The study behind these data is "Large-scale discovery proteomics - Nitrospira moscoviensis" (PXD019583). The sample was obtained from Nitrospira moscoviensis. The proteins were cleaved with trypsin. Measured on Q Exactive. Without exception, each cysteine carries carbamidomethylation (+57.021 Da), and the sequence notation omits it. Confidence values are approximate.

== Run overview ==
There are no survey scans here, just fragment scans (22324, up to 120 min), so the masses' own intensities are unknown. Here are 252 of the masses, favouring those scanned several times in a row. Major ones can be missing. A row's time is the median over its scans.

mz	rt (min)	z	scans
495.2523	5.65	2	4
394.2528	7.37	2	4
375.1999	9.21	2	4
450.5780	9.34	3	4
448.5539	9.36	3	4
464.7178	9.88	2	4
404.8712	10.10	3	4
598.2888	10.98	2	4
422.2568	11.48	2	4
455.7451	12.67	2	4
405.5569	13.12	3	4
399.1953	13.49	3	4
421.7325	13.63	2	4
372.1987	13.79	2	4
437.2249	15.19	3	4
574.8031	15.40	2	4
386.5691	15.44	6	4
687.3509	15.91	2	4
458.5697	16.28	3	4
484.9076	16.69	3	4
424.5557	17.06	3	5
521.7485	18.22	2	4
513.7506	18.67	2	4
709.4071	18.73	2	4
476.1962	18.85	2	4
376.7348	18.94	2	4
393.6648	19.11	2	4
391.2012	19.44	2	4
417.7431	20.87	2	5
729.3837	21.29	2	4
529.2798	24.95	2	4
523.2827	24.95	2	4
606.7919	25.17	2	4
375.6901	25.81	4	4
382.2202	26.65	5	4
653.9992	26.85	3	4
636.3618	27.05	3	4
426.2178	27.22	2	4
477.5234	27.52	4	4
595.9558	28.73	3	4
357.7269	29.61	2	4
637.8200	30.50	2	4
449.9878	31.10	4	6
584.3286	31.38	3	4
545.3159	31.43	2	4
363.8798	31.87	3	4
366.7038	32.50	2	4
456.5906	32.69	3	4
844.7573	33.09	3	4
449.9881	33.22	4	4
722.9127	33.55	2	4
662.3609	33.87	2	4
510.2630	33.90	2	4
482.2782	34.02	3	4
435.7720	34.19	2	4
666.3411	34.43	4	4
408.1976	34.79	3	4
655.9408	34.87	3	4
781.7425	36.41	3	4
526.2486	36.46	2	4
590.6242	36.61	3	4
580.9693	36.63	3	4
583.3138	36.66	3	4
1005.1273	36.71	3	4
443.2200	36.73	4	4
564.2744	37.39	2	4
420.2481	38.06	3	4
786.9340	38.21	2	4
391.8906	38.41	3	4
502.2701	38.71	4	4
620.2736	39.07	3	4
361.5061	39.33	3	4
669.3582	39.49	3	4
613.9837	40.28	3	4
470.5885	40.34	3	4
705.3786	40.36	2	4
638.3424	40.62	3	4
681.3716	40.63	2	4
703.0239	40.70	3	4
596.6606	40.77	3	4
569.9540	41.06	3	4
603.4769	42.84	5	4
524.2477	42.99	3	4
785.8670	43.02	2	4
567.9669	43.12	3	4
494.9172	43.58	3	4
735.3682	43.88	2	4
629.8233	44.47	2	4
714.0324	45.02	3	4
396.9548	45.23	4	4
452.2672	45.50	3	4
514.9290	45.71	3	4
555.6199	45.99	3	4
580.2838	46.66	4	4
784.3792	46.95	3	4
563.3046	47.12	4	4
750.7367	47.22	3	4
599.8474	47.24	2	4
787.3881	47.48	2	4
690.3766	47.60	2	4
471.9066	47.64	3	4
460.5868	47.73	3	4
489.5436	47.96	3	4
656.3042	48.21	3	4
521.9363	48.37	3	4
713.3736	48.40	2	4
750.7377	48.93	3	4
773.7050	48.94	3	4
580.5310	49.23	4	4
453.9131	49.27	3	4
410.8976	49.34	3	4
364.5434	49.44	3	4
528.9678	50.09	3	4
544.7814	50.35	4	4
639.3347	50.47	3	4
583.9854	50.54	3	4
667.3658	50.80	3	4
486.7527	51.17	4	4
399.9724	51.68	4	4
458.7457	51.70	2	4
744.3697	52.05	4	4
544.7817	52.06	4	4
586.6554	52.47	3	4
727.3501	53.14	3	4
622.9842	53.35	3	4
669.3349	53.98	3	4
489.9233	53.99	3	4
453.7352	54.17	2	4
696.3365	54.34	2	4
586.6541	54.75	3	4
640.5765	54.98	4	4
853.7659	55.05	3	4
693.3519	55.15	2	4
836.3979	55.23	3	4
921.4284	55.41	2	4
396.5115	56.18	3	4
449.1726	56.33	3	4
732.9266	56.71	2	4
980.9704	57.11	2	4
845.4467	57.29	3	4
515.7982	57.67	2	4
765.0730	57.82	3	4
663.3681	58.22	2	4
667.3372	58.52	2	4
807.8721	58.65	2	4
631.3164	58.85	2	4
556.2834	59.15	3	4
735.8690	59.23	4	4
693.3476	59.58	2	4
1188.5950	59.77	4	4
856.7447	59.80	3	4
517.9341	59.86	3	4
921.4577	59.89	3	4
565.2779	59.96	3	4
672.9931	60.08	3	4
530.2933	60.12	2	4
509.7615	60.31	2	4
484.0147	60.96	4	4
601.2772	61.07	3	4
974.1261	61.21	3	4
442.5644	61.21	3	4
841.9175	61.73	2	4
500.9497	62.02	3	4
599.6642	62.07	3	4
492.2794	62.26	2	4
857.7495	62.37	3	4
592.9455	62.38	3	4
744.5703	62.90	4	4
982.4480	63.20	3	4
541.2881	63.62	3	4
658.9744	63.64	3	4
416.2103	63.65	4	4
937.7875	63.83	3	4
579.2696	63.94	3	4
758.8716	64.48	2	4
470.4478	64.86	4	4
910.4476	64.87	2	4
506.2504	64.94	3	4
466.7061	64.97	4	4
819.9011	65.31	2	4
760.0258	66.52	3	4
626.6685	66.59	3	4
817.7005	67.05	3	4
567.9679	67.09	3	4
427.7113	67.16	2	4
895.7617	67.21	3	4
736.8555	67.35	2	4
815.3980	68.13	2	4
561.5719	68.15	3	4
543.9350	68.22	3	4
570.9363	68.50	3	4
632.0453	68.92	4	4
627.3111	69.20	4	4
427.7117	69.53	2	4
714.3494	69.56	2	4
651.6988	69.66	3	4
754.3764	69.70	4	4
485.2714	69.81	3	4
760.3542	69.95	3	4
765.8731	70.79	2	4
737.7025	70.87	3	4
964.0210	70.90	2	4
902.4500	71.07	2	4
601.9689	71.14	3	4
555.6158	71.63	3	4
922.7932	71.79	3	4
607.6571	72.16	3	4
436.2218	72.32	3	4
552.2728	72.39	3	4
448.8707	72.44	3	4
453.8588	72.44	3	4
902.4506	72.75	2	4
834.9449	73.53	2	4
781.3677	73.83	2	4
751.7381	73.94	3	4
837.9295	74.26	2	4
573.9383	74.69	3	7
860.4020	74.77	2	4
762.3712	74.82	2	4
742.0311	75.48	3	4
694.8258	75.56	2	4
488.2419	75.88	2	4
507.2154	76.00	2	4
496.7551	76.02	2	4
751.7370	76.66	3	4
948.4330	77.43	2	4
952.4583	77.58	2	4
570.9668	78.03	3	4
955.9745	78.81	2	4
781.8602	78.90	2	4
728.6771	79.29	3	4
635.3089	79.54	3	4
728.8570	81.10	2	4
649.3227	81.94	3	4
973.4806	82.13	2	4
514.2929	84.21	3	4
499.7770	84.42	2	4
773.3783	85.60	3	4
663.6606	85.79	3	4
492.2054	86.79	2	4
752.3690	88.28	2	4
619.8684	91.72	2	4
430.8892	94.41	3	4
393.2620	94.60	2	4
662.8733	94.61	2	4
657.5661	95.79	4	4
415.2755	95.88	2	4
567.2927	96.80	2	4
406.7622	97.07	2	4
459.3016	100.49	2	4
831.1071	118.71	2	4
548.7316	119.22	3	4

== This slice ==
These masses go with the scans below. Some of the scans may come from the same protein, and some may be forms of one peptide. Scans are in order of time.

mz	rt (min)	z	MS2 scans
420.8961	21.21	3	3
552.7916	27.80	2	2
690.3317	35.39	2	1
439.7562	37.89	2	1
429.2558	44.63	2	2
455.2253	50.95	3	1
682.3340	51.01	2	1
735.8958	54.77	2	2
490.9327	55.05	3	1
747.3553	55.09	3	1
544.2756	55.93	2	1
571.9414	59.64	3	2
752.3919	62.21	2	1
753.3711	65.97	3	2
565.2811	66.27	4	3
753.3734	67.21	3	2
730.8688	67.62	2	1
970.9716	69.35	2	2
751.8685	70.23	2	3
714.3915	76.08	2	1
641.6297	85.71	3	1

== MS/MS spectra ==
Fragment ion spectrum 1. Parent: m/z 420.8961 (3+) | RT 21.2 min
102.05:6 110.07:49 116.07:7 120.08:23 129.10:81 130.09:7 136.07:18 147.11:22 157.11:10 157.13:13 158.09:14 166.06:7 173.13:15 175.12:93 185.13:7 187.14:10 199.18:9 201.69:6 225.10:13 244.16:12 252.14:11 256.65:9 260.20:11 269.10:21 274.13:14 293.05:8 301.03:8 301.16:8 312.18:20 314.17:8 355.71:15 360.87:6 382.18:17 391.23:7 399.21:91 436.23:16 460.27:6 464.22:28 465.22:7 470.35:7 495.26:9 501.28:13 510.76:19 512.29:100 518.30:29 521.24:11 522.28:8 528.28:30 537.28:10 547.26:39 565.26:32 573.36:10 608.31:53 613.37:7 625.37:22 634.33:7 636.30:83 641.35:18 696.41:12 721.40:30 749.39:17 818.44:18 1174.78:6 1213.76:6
Assignment: RSGYTAIISHR (secure)
Source protein: Enolase (eno, A0A0K2GFS9)
Peak annotations:
512.29 → y4
175.12 → y1
399.21 → y3
636.30 → b6
608.31 → a6
110.07 → H immonium
547.26 → b5-H2O
565.26 → b5
721.40 → a7
464.22 → b4
625.37 → y5
312.18 → y2
136.07 → Y immonium
382.18 → y3-NH3
749.39 → b7
436.23 → a4
274.13 → b5-H2O++
158.09 → y1-NH3
157.13 → int. AI-CO
225.10 → int. SH
696.41 → y6
157.11 → y1-H2O
537.28 → a5
495.26 → y4-NH3
256.65 → y4++
301.16 → b3
185.13 → int. AI

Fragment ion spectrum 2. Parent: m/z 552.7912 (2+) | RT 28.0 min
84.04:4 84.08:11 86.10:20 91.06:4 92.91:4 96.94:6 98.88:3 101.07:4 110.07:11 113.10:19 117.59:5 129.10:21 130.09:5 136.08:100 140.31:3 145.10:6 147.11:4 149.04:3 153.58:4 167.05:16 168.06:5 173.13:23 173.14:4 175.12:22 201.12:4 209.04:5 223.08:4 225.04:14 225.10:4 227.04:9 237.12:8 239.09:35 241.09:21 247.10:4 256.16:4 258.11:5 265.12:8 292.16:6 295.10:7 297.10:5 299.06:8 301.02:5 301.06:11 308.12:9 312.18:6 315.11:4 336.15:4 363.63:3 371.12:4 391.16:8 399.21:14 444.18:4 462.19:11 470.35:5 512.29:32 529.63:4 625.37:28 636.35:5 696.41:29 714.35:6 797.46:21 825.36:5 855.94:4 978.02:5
Against scan 1, this peptide measures about 156.10 Da lighter. Recurring here: scan 1's y1, y2, y3, y4, y5 and y6. Shifted by that mass: scan 1's b4 to 308.12 (b3 here).
Assignment: SGYTAIISHR (secure)
Source protein: Enolase (eno, A0A0K2GFS9)
Peak annotations:
136.08 → Y immonium
512.29 → y4
696.41 → y6
625.37 → y5
173.13 → int. IS-CO
175.12 → y1
797.46 → y7
86.10 → L/I immonium
399.21 → y3
110.07 → H immonium
462.19 → b5-H2O
308.12 → b3
237.12 → int. YT-CO
265.12 → int. YT
391.16 → b4-H2O
312.18 → y2
201.12 → int. IS
336.15 → int. YTA
225.10 → int. SH
247.10 → int. YT-H2O

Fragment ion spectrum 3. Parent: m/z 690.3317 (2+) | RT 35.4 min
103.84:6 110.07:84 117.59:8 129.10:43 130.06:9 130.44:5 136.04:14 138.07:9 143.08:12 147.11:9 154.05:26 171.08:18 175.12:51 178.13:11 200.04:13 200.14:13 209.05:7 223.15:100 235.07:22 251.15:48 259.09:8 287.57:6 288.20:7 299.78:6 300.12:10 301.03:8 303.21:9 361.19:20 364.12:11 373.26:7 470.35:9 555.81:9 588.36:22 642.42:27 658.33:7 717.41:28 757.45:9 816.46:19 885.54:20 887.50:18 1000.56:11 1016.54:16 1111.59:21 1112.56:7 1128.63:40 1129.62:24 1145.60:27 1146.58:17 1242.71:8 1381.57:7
Assignment: SM(ox)EEAVEWVKR (secure)
Source protein: YCII-related domain-containing protein (NITMOv2_0432, A0A0K2G7D6)
Peak annotations:
175.12 → y1
717.41 → y5
1145.60 → y9
588.36 → y4
235.07 → b2
816.46 → y6
171.08 → b2-CH4SO
887.50 → y7
1016.54 → y8
364.12 → b3
300.12 → b3-CH4SO
303.21 → y2
658.33 → p-CH4SO++

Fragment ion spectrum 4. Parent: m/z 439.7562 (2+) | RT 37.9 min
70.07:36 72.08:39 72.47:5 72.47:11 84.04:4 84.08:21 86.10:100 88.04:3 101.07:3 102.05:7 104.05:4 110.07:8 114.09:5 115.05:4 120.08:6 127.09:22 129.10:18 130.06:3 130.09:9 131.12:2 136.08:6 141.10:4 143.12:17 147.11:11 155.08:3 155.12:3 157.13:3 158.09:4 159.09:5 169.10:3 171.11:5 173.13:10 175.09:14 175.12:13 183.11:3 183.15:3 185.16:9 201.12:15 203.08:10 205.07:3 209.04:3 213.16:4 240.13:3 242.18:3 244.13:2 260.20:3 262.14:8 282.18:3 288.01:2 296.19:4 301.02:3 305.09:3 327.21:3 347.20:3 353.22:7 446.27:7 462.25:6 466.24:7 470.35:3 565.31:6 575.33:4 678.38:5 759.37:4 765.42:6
Assignment: LSLVYQR (secure)
Source protein: 3-hydroxymethyl-3-methylglutaryl-CoA lyase, cytoplasmic (Hmgcll, A0A0K2G6L9)
Peak annotations:
86.10 → L/I immonium
72.08 → V immonium
201.12 → b2
175.12 → y1
173.13 → a2
466.24 → y3
136.08 → Y immonium
565.31 → y4
765.42 → y6
678.38 → y5
158.09 → y1-NH3
84.04 → Q-NH3 immonium
296.19 → b3-H2O
183.11 → b2-H2O
101.07 → Q immonium

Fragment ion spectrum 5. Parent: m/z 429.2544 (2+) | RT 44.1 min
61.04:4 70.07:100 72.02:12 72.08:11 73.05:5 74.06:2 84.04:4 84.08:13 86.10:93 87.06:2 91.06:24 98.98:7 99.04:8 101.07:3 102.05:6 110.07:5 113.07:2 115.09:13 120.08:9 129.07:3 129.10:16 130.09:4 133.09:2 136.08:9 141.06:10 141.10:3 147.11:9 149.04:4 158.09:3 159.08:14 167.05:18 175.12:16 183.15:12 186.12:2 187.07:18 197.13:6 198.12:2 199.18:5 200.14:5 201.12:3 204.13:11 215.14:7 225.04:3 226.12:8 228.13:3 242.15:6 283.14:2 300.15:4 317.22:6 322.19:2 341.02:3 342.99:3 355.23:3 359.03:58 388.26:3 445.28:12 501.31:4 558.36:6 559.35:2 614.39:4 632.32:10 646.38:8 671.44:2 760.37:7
Assignment: GELLGALGK (secure)
Source protein: Aminopeptidase (NITMOv2_0271, A0A0K2G701)
Peak annotations:
86.10 → L/I immonium
187.07 → b2
129.10 → y1-H2O
159.08 → a2
84.08 → K-NH3 immonium
445.28 → y5
204.13 → y2
147.11 → y1
102.05 → E immonium
242.15 → int. LGA
317.22 → y3
558.36 → y6
300.15 → b3
84.04 → E-H2O immonium
130.09 → y1-NH3
355.23 → int. LLGA
388.26 → y4
186.12 → y2-H2O
671.44 → y7

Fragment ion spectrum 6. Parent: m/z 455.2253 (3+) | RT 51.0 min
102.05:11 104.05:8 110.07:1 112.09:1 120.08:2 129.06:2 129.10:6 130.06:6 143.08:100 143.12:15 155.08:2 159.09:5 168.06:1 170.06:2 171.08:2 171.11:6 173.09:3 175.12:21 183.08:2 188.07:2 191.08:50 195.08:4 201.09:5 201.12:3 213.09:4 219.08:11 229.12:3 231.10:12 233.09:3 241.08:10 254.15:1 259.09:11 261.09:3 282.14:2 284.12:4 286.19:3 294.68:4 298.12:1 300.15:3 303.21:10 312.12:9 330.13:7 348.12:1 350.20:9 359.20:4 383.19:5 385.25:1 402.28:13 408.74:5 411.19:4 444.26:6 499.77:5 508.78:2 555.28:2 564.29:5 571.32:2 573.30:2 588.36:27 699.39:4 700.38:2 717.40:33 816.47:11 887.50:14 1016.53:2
Against scan 3, this peptide measures about 15.99 Da lighter. Recurring here: that scan's y1, y2, y4, y5, y6 and y7. Moved by the same mass: scan 3's b2 to 219.08, b3 to 348.12.
Assignment: SMEEAVEWVKR (secure)
Source protein: YCII-related domain-containing protein (NITMOv2_0432, A0A0K2G7D6)
Peak annotations:
191.08 → a2
717.40 → y5
588.36 → y4
175.12 → y1
143.12 → int. AV-CO
887.50 → y7
402.28 → y3
231.10 → int. EE-CO
816.47 → y6
102.05 → E immonium
259.09 → int. EE
219.08 → b2
303.21 → y2
241.08 → int. EE-H2O
350.20 → y5-H2O++
312.12 → int. EEA-H2O
104.05 → M immonium
330.13 → int. EEA
444.26 → y7++
171.11 → int. AV
159.09 → W immonium
564.29 → y9-H2O++
408.74 → y6++
499.77 → y8-H2O++
201.09 → int. EA
359.20 → y5++
294.68 → y4++
699.39 → y5-H2O
173.09 → int. EA-CO
286.19 → y2-NH3
300.15 → int. EAV
229.12 → int. VE
233.09 → int. ME-CO
261.09 → int. ME
201.12 → int. VE-CO
508.78 → y8++
573.30 → y9++
700.38 → y5-NH3
282.14 → int. EAV-H2O
183.08 → int. EA-H2O
385.25 → y3-NH3
112.09 → R-NH3 immonium
348.12 → b3

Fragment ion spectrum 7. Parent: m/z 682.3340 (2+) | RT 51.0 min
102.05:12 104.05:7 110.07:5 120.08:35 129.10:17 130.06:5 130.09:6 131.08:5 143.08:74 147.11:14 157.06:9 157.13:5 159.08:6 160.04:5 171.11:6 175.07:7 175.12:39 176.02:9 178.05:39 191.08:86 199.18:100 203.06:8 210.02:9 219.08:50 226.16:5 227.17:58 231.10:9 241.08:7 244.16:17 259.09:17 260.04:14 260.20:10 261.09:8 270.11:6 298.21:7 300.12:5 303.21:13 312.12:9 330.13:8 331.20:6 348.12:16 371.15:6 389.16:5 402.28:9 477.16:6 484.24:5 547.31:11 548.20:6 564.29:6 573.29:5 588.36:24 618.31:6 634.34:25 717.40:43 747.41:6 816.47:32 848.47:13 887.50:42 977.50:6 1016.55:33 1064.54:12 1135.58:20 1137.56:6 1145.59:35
The same neutral mass as scan 6, in a different charge state and at about the same time. Shared peaks include that scan's y1, y2, y3, y4, y5, y6, y7 and y9++.
Assignment: SMEEAVEWVKR (secure)
Source protein: YCII-related domain-containing protein (NITMOv2_0432, A0A0K2G7D6)
Peak annotations:
191.08 → a2
219.08 → b2
717.40 → y5
887.50 → y7
175.12 → y1
1145.59 → y9
1016.55 → y8
816.47 → y6
588.36 → y4
348.12 → b3
303.21 → y2
102.05 → E immonium
402.28 → y3
312.12 → int. EEA-H2O
330.13 → int. EEA
104.05 → M immonium
548.20 → b5
564.29 → y9-H2O++
477.16 → b4
573.29 → y9++
Likely also present: LLASETISGTELK, charge 2, m/z 681.38; its peaks: y1 147.11, b2 227.17, y2 260.20, b3 298.21, y5 547.31, y6 634.34, y8 848.47, y9 977.50, y10 1064.54, y11 1135.58

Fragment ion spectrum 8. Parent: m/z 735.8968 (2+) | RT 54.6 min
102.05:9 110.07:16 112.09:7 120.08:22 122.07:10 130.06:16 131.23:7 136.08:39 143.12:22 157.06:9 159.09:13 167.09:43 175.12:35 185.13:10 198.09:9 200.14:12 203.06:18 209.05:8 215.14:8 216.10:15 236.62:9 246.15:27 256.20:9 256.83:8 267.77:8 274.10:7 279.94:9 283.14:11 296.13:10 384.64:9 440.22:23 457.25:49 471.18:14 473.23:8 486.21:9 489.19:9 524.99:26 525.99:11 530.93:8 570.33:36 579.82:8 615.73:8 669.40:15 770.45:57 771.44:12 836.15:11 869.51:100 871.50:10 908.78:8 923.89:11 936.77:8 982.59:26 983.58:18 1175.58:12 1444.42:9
Assignment: SDANTIVTVLPGQR (secure)
Source protein: Tyrosine--tRNA ligase (tyrS, A0A0K2GCB0)
Peak annotations:
869.51 → y8
770.45 → y7
457.25 → y4
570.33 → y5
175.12 → y1
982.59 → y9
440.22 → y4-NH3
203.06 → b2
669.40 → y6
216.10 → int. NT
471.18 → b5-H2O
283.14 → int. PGQ
198.09 → int. NT-H2O
489.19 → b5
215.14 → int. TI
274.10 → b3
112.09 → R-NH3 immonium

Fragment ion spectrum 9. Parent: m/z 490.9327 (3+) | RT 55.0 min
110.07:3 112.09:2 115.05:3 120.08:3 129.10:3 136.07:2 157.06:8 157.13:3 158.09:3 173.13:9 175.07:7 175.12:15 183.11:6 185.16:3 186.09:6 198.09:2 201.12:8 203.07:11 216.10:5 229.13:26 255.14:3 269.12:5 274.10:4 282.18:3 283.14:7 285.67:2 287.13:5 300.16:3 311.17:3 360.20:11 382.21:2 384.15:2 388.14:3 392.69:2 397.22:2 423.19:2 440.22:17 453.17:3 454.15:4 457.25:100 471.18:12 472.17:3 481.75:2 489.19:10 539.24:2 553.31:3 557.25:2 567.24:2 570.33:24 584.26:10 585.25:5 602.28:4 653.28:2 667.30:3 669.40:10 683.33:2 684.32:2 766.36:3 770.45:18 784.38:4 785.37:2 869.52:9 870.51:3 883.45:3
Same neutral mass as scan 8, at another charge and at about the same time. The peaks in common include scan 8's b3, b5, y1, y4, y5, y6, y7 and y8.
Assignment: SDANTIVTVLPGQR (secure)
Source protein: Tyrosine--tRNA ligase (tyrS, A0A0K2GCB0)
Peak annotations:
457.25 → y4
229.13 → y4++
570.33 → y5
770.45 → y7
440.22 → y4-NH3
175.12 → y1
471.18 → b5-H2O
360.20 → y3
203.07 → b2
669.40 → y6
584.26 → b6-H2O
489.19 → b5
173.13 → int. VT-CO
869.52 → y8
201.12 → int. VT
283.14 → int. PGQ
175.07 → a2
186.09 → int. AN
183.11 → int. VT-H2O
585.25 → b6-NH3
287.13 → int. ANT
216.10 → int. NT
269.12 → int. ANT-H2O
274.10 → b3
784.38 → b8-H2O
602.28 → b6
388.14 → b4
158.09 → y1-NH3
883.45 → b9-H2O
553.31 → y5-NH3
684.32 → b7-NH3
285.67 → y5++
198.09 → int. NT-H2O
683.33 → b7-H2O
785.37 → b8-NH3
112.09 → R-NH3 immonium

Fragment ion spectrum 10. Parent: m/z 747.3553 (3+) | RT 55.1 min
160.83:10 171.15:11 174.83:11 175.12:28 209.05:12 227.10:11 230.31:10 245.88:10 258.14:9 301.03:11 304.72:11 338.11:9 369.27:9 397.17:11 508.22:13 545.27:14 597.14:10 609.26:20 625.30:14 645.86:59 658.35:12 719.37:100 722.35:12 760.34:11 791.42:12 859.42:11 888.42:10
Assignment: ATKDSEAGVMPSETLLTEM(ox)GR with an M+1 precursor (probable)
Source protein: YCII-related domain-containing protein (NITMOv2_0432, A0A0K2G7D6)
Peak annotations:
175.12 → y1
609.26 → y5
625.30 → y11++
545.27 → y5-CH4SO
508.22 → y4
722.35 → y6
859.42 → b9
760.34 → b8

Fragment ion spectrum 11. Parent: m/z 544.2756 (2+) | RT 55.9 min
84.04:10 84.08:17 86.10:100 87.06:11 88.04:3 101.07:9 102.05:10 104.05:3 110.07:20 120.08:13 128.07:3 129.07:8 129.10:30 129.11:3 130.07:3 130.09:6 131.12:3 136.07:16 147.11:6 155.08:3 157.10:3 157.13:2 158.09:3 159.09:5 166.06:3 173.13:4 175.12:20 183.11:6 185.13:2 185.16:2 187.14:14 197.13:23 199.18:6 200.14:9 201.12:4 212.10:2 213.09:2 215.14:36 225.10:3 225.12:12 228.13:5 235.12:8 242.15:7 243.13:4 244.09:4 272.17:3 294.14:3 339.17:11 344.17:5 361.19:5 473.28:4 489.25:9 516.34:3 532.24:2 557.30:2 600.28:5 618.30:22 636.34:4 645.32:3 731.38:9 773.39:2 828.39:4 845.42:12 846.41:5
Assignment: EINIEQWR (secure)
Source protein: Conserved exported protein (NITMOv2_1358, A0A0K2G9Y7)
Peak annotations:
86.10 → L/I immonium
215.14 → a2
618.30 → y4
175.12 → y1
845.42 → y6
225.12 → b2-H2O
339.17 → b3-H2O
87.06 → N immonium
84.04 → E-H2O immonium
102.05 → a1
731.38 → y5
200.14 → int. IN-CO
489.25 → y3
101.07 → Q immonium
228.13 → int. IN
344.17 → y2-NH3
159.09 → W immonium
361.19 → y2
600.28 → y4-H2O
243.13 → b2
828.39 → y6-NH3
158.09 → y1-NH3

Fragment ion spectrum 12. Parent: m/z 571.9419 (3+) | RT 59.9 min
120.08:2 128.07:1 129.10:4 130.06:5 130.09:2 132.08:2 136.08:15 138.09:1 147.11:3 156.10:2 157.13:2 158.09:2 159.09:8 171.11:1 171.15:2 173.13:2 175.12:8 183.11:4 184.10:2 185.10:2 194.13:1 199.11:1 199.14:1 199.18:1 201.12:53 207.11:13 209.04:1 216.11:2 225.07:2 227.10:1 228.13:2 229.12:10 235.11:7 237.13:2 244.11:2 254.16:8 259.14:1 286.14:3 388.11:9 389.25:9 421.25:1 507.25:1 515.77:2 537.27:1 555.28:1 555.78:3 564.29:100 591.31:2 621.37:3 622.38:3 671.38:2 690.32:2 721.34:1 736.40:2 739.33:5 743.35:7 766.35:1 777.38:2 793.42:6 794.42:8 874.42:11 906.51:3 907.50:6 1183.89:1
Assignment: DLGWDPRPGESDLTR (secure)
Source protein: Aminopeptidase (NITMOv2_0271, A0A0K2G701)
Peak annotations:
564.29 → y10++
201.12 → a2
874.42 → y8
229.12 → b2
389.25 → y3
254.16 → int. PR
159.09 → W immonium
175.12 → y1
743.35 → y13++
286.14 → b3
555.78 → y10-NH3++
216.11 → int. GW-CO
244.11 → int. GW
591.31 → y5
158.09 → y1-NH3
515.77 → y9++
259.14 → y2-NH3
537.27 → int. PRPGE
507.25 → y9-NH3++
171.11 → int. LG
555.28 → y10-H2O++

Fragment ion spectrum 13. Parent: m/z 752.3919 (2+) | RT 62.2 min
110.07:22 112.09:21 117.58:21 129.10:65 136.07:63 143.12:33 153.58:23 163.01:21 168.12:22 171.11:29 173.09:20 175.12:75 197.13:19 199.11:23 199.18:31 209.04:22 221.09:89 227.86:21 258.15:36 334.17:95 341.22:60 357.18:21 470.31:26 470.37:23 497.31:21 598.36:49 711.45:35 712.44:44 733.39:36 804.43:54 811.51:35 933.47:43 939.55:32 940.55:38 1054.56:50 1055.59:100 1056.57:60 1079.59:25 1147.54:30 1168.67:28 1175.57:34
Assignment: TGVAEIEAGSFVAPR (probable)
Source protein: 3-hydroxymethyl-3-methylglutaryl-CoA lyase, cytoplasmic (Hmgcll, A0A0K2G6L9)
Peak annotations:
175.12 → y1
804.43 → y8
933.47 → y9
258.15 → b3
733.39 → y7
1175.57 → y11
112.09 → R-NH3 immonium
Likely also present: YGLIDEVITRPPK, charge 2, m/z 750.92; its peaks: b2 221.09, b3 334.17, y3 341.22, y4 497.31, y5 598.36, y6 711.45, y8 939.55

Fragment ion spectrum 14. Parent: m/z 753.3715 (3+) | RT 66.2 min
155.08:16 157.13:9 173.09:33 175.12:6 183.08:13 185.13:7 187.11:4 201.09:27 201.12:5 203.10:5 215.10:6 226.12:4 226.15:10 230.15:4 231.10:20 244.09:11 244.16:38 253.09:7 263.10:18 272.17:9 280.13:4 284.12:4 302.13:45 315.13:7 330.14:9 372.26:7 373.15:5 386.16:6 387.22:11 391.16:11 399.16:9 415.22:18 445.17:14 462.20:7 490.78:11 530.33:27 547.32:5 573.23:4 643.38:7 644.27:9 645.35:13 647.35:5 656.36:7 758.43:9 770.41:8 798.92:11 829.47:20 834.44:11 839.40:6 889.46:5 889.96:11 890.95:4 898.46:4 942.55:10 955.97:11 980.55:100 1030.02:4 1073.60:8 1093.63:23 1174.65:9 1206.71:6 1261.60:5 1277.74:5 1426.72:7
Assignment: EAFDQAAVDHTMIALDGTKPK (secure)
Source protein: Enolase (eno, A0A0K2GFS9)
Peak annotations:
244.16 → y2
173.09 → a2
530.33 → y5
201.09 → b2
829.47 → y8
263.10 → int. FD
445.17 → b4-H2O
183.08 → b2-H2O
645.35 → y6
955.97 → y18++
798.92 → y15++
391.16 → int. FDQ
834.44 → y16++
889.96 → y17-NH3++
244.09 → int. DQ
942.55 → y9
226.15 → y2-H2O
1174.65 → y11
758.43 → y7
157.13 → int. IA-CO
330.14 → b3-H2O
644.27 → b6-H2O
1073.60 → y10
656.36 → y12++
253.09 → int. DH
372.26 → y3
462.20 → int. AFDQ
185.13 → int. IA
315.13 → int. DQA
1426.72 → y13
386.16 → int. DQAA
215.10 → int. VD
647.35 → y12-H2O++
889.46 → y17-H2O++
187.11 → int. VD-CO
230.15 → int. TK
898.46 → y17++
573.23 → b5-H2O

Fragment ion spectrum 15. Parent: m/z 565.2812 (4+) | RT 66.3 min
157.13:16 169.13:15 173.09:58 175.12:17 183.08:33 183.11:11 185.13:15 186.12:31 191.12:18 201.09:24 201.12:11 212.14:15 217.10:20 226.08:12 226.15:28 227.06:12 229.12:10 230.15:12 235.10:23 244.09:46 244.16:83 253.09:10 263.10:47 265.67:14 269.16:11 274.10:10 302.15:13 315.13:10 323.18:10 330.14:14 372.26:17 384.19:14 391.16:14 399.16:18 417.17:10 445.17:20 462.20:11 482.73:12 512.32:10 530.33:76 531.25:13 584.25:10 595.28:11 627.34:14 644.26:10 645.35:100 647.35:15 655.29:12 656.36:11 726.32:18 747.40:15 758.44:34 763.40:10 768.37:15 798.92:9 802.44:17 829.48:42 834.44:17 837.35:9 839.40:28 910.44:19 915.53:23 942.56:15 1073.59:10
Same neutral mass as scan 14, in a different charge state and at about the same time. Shared peaks include that scan's y6, y7, y8, y9, y10, y12++, y15++ and y16++.
Assignment: EAFDQAAVDHTMIALDGTKPK (secure)
Source protein: Enolase (eno, A0A0K2GFS9)
Peak annotations:
645.35 → y6
244.16 → y2
530.33 → y5
173.09 → a2
263.10 → int. FD
244.09 → int. DQ
829.48 → y8
758.44 → y7
183.08 → b2-H2O
226.15 → y2-H2O
201.09 → b2
235.10 → int. FD-CO
445.17 → b4-H2O
372.26 → y3
834.44 → y16++
157.13 → int. IA-CO
942.56 → y9
647.35 → y12-H2O++
185.13 → int. IA
212.14 → int. TK-H2O
391.16 → int. FDQ
627.34 → y6-H2O
330.14 → b3-H2O
265.67 → y5++
230.15 → int. TK
201.12 → int. LD-CO
656.36 → y12++
462.20 → int. AFDQ
315.13 → int. DQA
229.12 → int. LD
763.40 → y14++
644.26 → b6-H2O
253.09 → int. DH
512.32 → y5-H2O
584.25 → b11-H2O++
1073.59 → y10
274.10 → int. DGT
323.18 → y6++
798.92 → y15++

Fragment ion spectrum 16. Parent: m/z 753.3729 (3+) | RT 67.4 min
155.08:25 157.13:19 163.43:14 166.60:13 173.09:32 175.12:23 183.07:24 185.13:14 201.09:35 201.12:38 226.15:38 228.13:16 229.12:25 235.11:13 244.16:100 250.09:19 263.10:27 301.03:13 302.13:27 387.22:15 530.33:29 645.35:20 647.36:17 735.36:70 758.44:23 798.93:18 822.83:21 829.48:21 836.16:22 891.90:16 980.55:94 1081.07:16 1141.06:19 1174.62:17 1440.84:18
Same neutral mass as scan 15, at another charge. The peaks in common include scan 15's b2, y2, y5, y6, y7, y8 and y15++.
Assignment: EAFDQAAVDHTMIALDGTKPK (probable)
Source protein: Enolase (eno, A0A0K2GFS9)
Peak annotations:
244.16 → y2
226.15 → y2-H2O
201.09 → b2
173.09 → a2
530.33 → y5
183.07 → b2-H2O
758.44 → y7
829.48 → y8
645.35 → y6
798.93 → y15++
647.36 → y12-H2O++

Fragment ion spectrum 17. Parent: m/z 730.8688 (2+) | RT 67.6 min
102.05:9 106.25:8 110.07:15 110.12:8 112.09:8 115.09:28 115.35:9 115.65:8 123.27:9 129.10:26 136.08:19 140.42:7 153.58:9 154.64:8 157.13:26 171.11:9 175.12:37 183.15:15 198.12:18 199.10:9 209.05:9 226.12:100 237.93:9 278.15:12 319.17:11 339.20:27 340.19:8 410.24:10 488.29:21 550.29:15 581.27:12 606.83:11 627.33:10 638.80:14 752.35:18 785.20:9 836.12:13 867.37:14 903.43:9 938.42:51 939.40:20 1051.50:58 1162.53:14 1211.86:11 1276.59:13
Assignment: AIPQLADSDEVFR (secure)
Source protein: 3-hydroxymethyl-3-methylglutaryl-CoA lyase, cytoplasmic (Hmgcll, A0A0K2G6L9)
Peak annotations:
1051.50 → y9
938.42 → y8
175.12 → y1
339.20 → int. IPQ
157.13 → a2
752.35 → y6
550.29 → y4
638.80 → y11++
867.37 → y7
1162.53 → y10-NH3
1276.59 → y11
581.27 → y10-H2O++
410.24 → b4
102.05 → E immonium
112.09 → R-NH3 immonium

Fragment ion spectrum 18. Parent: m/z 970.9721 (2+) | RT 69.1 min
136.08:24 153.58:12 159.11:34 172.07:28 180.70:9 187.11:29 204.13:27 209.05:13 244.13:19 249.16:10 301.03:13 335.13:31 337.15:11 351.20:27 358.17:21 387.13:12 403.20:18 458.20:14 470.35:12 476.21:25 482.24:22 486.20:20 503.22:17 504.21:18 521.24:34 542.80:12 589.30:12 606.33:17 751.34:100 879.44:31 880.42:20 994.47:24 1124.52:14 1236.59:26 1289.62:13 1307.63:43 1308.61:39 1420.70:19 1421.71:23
Assignment: SVGNYIALEDKPGDMFGK (secure)
Source protein: Tyrosine--tRNA ligase (tyrS, A0A0K2GCB0)
Peak annotations:
751.34 → y7
1307.63 → y12
521.24 → b5
159.11 → a2
335.13 → int. GNY
879.44 → y8
187.11 → b2
172.07 → int. GN
351.20 → y3
204.13 → y2
1236.59 → y11
994.47 → y9
136.08 → Y immonium
1421.71 → y13 13C
482.24 → y4
358.17 → b4
1420.70 → y13
244.13 → b3
504.21 → b5-NH3
503.22 → b5-H2O
1289.62 → y12-H2O

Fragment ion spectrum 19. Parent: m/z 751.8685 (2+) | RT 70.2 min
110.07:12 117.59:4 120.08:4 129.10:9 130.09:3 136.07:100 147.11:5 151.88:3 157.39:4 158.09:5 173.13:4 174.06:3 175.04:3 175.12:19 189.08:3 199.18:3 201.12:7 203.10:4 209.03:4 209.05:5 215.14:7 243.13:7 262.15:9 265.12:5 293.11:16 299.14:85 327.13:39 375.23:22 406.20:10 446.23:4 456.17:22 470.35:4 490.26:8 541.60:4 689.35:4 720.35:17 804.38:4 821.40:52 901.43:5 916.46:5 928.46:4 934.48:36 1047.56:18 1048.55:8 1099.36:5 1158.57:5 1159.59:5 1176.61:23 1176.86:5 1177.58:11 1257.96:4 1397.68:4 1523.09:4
Assignment: YYELLTTEDLSR (secure)
Source protein: Tyrosine--tRNA ligase (tyrS, A0A0K2GCB0)
Peak annotations:
136.07 → Y immonium
299.14 → a2
821.40 → y7
327.13 → b2
934.48 → y8
1176.61 → y10
375.23 → y3
456.17 → b3
175.12 → y1
1047.56 → y9
720.35 → y6
293.11 → int. YE
406.20 → int. YEL
262.15 → y2
490.26 → y4
243.13 → int. EL
215.14 → int. LT
201.12 → int. LS
158.09 → y1-NH3
265.12 → int. YE-CO
173.13 → int. LS-CO
203.10 → int. TT

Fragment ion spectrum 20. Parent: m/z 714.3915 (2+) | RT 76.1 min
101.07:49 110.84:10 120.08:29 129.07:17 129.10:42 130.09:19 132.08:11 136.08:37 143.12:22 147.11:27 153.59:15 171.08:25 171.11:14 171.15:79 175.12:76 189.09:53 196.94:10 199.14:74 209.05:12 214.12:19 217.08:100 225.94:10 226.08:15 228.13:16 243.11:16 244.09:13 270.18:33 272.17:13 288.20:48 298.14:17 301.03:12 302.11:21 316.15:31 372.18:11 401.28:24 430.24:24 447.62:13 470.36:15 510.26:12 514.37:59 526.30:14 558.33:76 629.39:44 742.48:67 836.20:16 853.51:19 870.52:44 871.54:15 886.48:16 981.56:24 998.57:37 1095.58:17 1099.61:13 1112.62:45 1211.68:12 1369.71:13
Assignment: TDVNQQLDLILR (secure)
Source protein: Tyrosine--tRNA ligase (tyrS, A0A0K2GCB0)
Peak annotations:
217.08 → b2
175.12 → y1
742.48 → y6
514.37 → y4
189.09 → a2
101.07 → Q immonium
288.20 → y2
1112.62 → y9
870.52 → y7
629.39 → y5
316.15 → b3
981.56 → y8-NH3
401.28 → y3
853.51 → y7-NH3
298.14 → b3-H2O

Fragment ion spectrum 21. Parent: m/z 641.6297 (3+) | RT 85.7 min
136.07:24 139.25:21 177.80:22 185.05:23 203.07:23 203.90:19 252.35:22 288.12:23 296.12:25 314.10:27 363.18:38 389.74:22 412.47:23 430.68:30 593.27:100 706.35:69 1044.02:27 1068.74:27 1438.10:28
Assignment: DSEAGVMPSETLLTEMGR (uncertain)
Source protein: YCII-related domain-containing protein (NITMOv2_0432, A0A0K2G7D6), if the peptide is right
Peak annotations:
593.27 → y5
706.35 → y6
363.18 → y3
314.10 → b3-H2O
185.05 → b2-H2O
203.07 → b2
288.12 → int. SEA

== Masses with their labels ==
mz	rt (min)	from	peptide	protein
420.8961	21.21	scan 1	RSGYTAIISHR	eno
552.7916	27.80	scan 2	SGYTAIISHR	eno
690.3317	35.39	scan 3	SM(ox)EEAVEWVKR	YCII-related domain-containing protein (A0A0K2G7D6)
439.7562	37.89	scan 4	LSLVYQR	Hmgcll
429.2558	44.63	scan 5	GELLGALGK	Aminopeptidase (A0A0K2G701)
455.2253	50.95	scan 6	SMEEAVEWVKR	YCII-related domain-containing protein (A0A0K2G7D6)
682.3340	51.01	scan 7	SMEEAVEWVKR	YCII-related domain-containing protein (A0A0K2G7D6)
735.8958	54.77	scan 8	SDANTIVTVLPGQR	tyrS
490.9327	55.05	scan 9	SDANTIVTVLPGQR	tyrS
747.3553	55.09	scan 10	ATKDSEAGVMPSETLLTEM(ox)GR with an M+1 precursor	YCII-related domain-containing protein (A0A0K2G7D6)
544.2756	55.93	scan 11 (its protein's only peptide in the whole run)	EINIEQWR	Conserved exported protein (A0A0K2G9Y7) (rests on one peptide)
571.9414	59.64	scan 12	DLGWDPRPGESDLTR	Aminopeptidase (A0A0K2G701)
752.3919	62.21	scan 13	TGVAEIEAGSFVAPR	Hmgcll
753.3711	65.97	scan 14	EAFDQAAVDHTMIALDGTKPK	eno
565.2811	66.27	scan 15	EAFDQAAVDHTMIALDGTKPK	eno
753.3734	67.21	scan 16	EAFDQAAVDHTMIALDGTKPK	eno
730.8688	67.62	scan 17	AIPQLADSDEVFR	Hmgcll
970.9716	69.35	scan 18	SVGNYIALEDKPGDMFGK	tyrS
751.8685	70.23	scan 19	YYELLTTEDLSR	tyrS
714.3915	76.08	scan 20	TDVNQQLDLILR	tyrS
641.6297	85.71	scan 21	DSEAGVMPSETLLTEMGR (uncertain)	YCII-related domain-containing protein (A0A0K2G7D6), if the peptide is right

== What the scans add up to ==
- Scans 1, 2, 14, 15 and 16: 3 peptides of Enolase (eno, A0A0K2GFS9). These scans cover residues 83-103 and 357-367 of its 428 residues.
- Scans 3, 6, 7 and 10: 2 peptides of YCII-related domain-containing protein (NITMOv2_0432, A0A0K2G7D6). These scans cover residues 9-29 and 86-96 of its 143 residues. Scan 21 may belong here too.
- Scans 4, 13 and 17: 3 peptides of 3-hydroxymethyl-3-methylglutaryl-CoA lyase, cytoplasmic (Hmgcll, A0A0K2G6L9). These scans cover residues 72-99 and 325-331 of its 339 residues.
- Scans 5 and 12: 2 peptides of Aminopeptidase (NITMOv2_0271, A0A0K2G701). These scans cover residues 681-695 and 699-707 of its 901 residues.
- Scans 8, 9, 18, 19 and 20: 4 peptides of Tyrosine--tRNA ligase (tyrS, A0A0K2GCB0). These scans cover residues 2-13, 234-251, 263-274 and 373-386 of its 403 residues.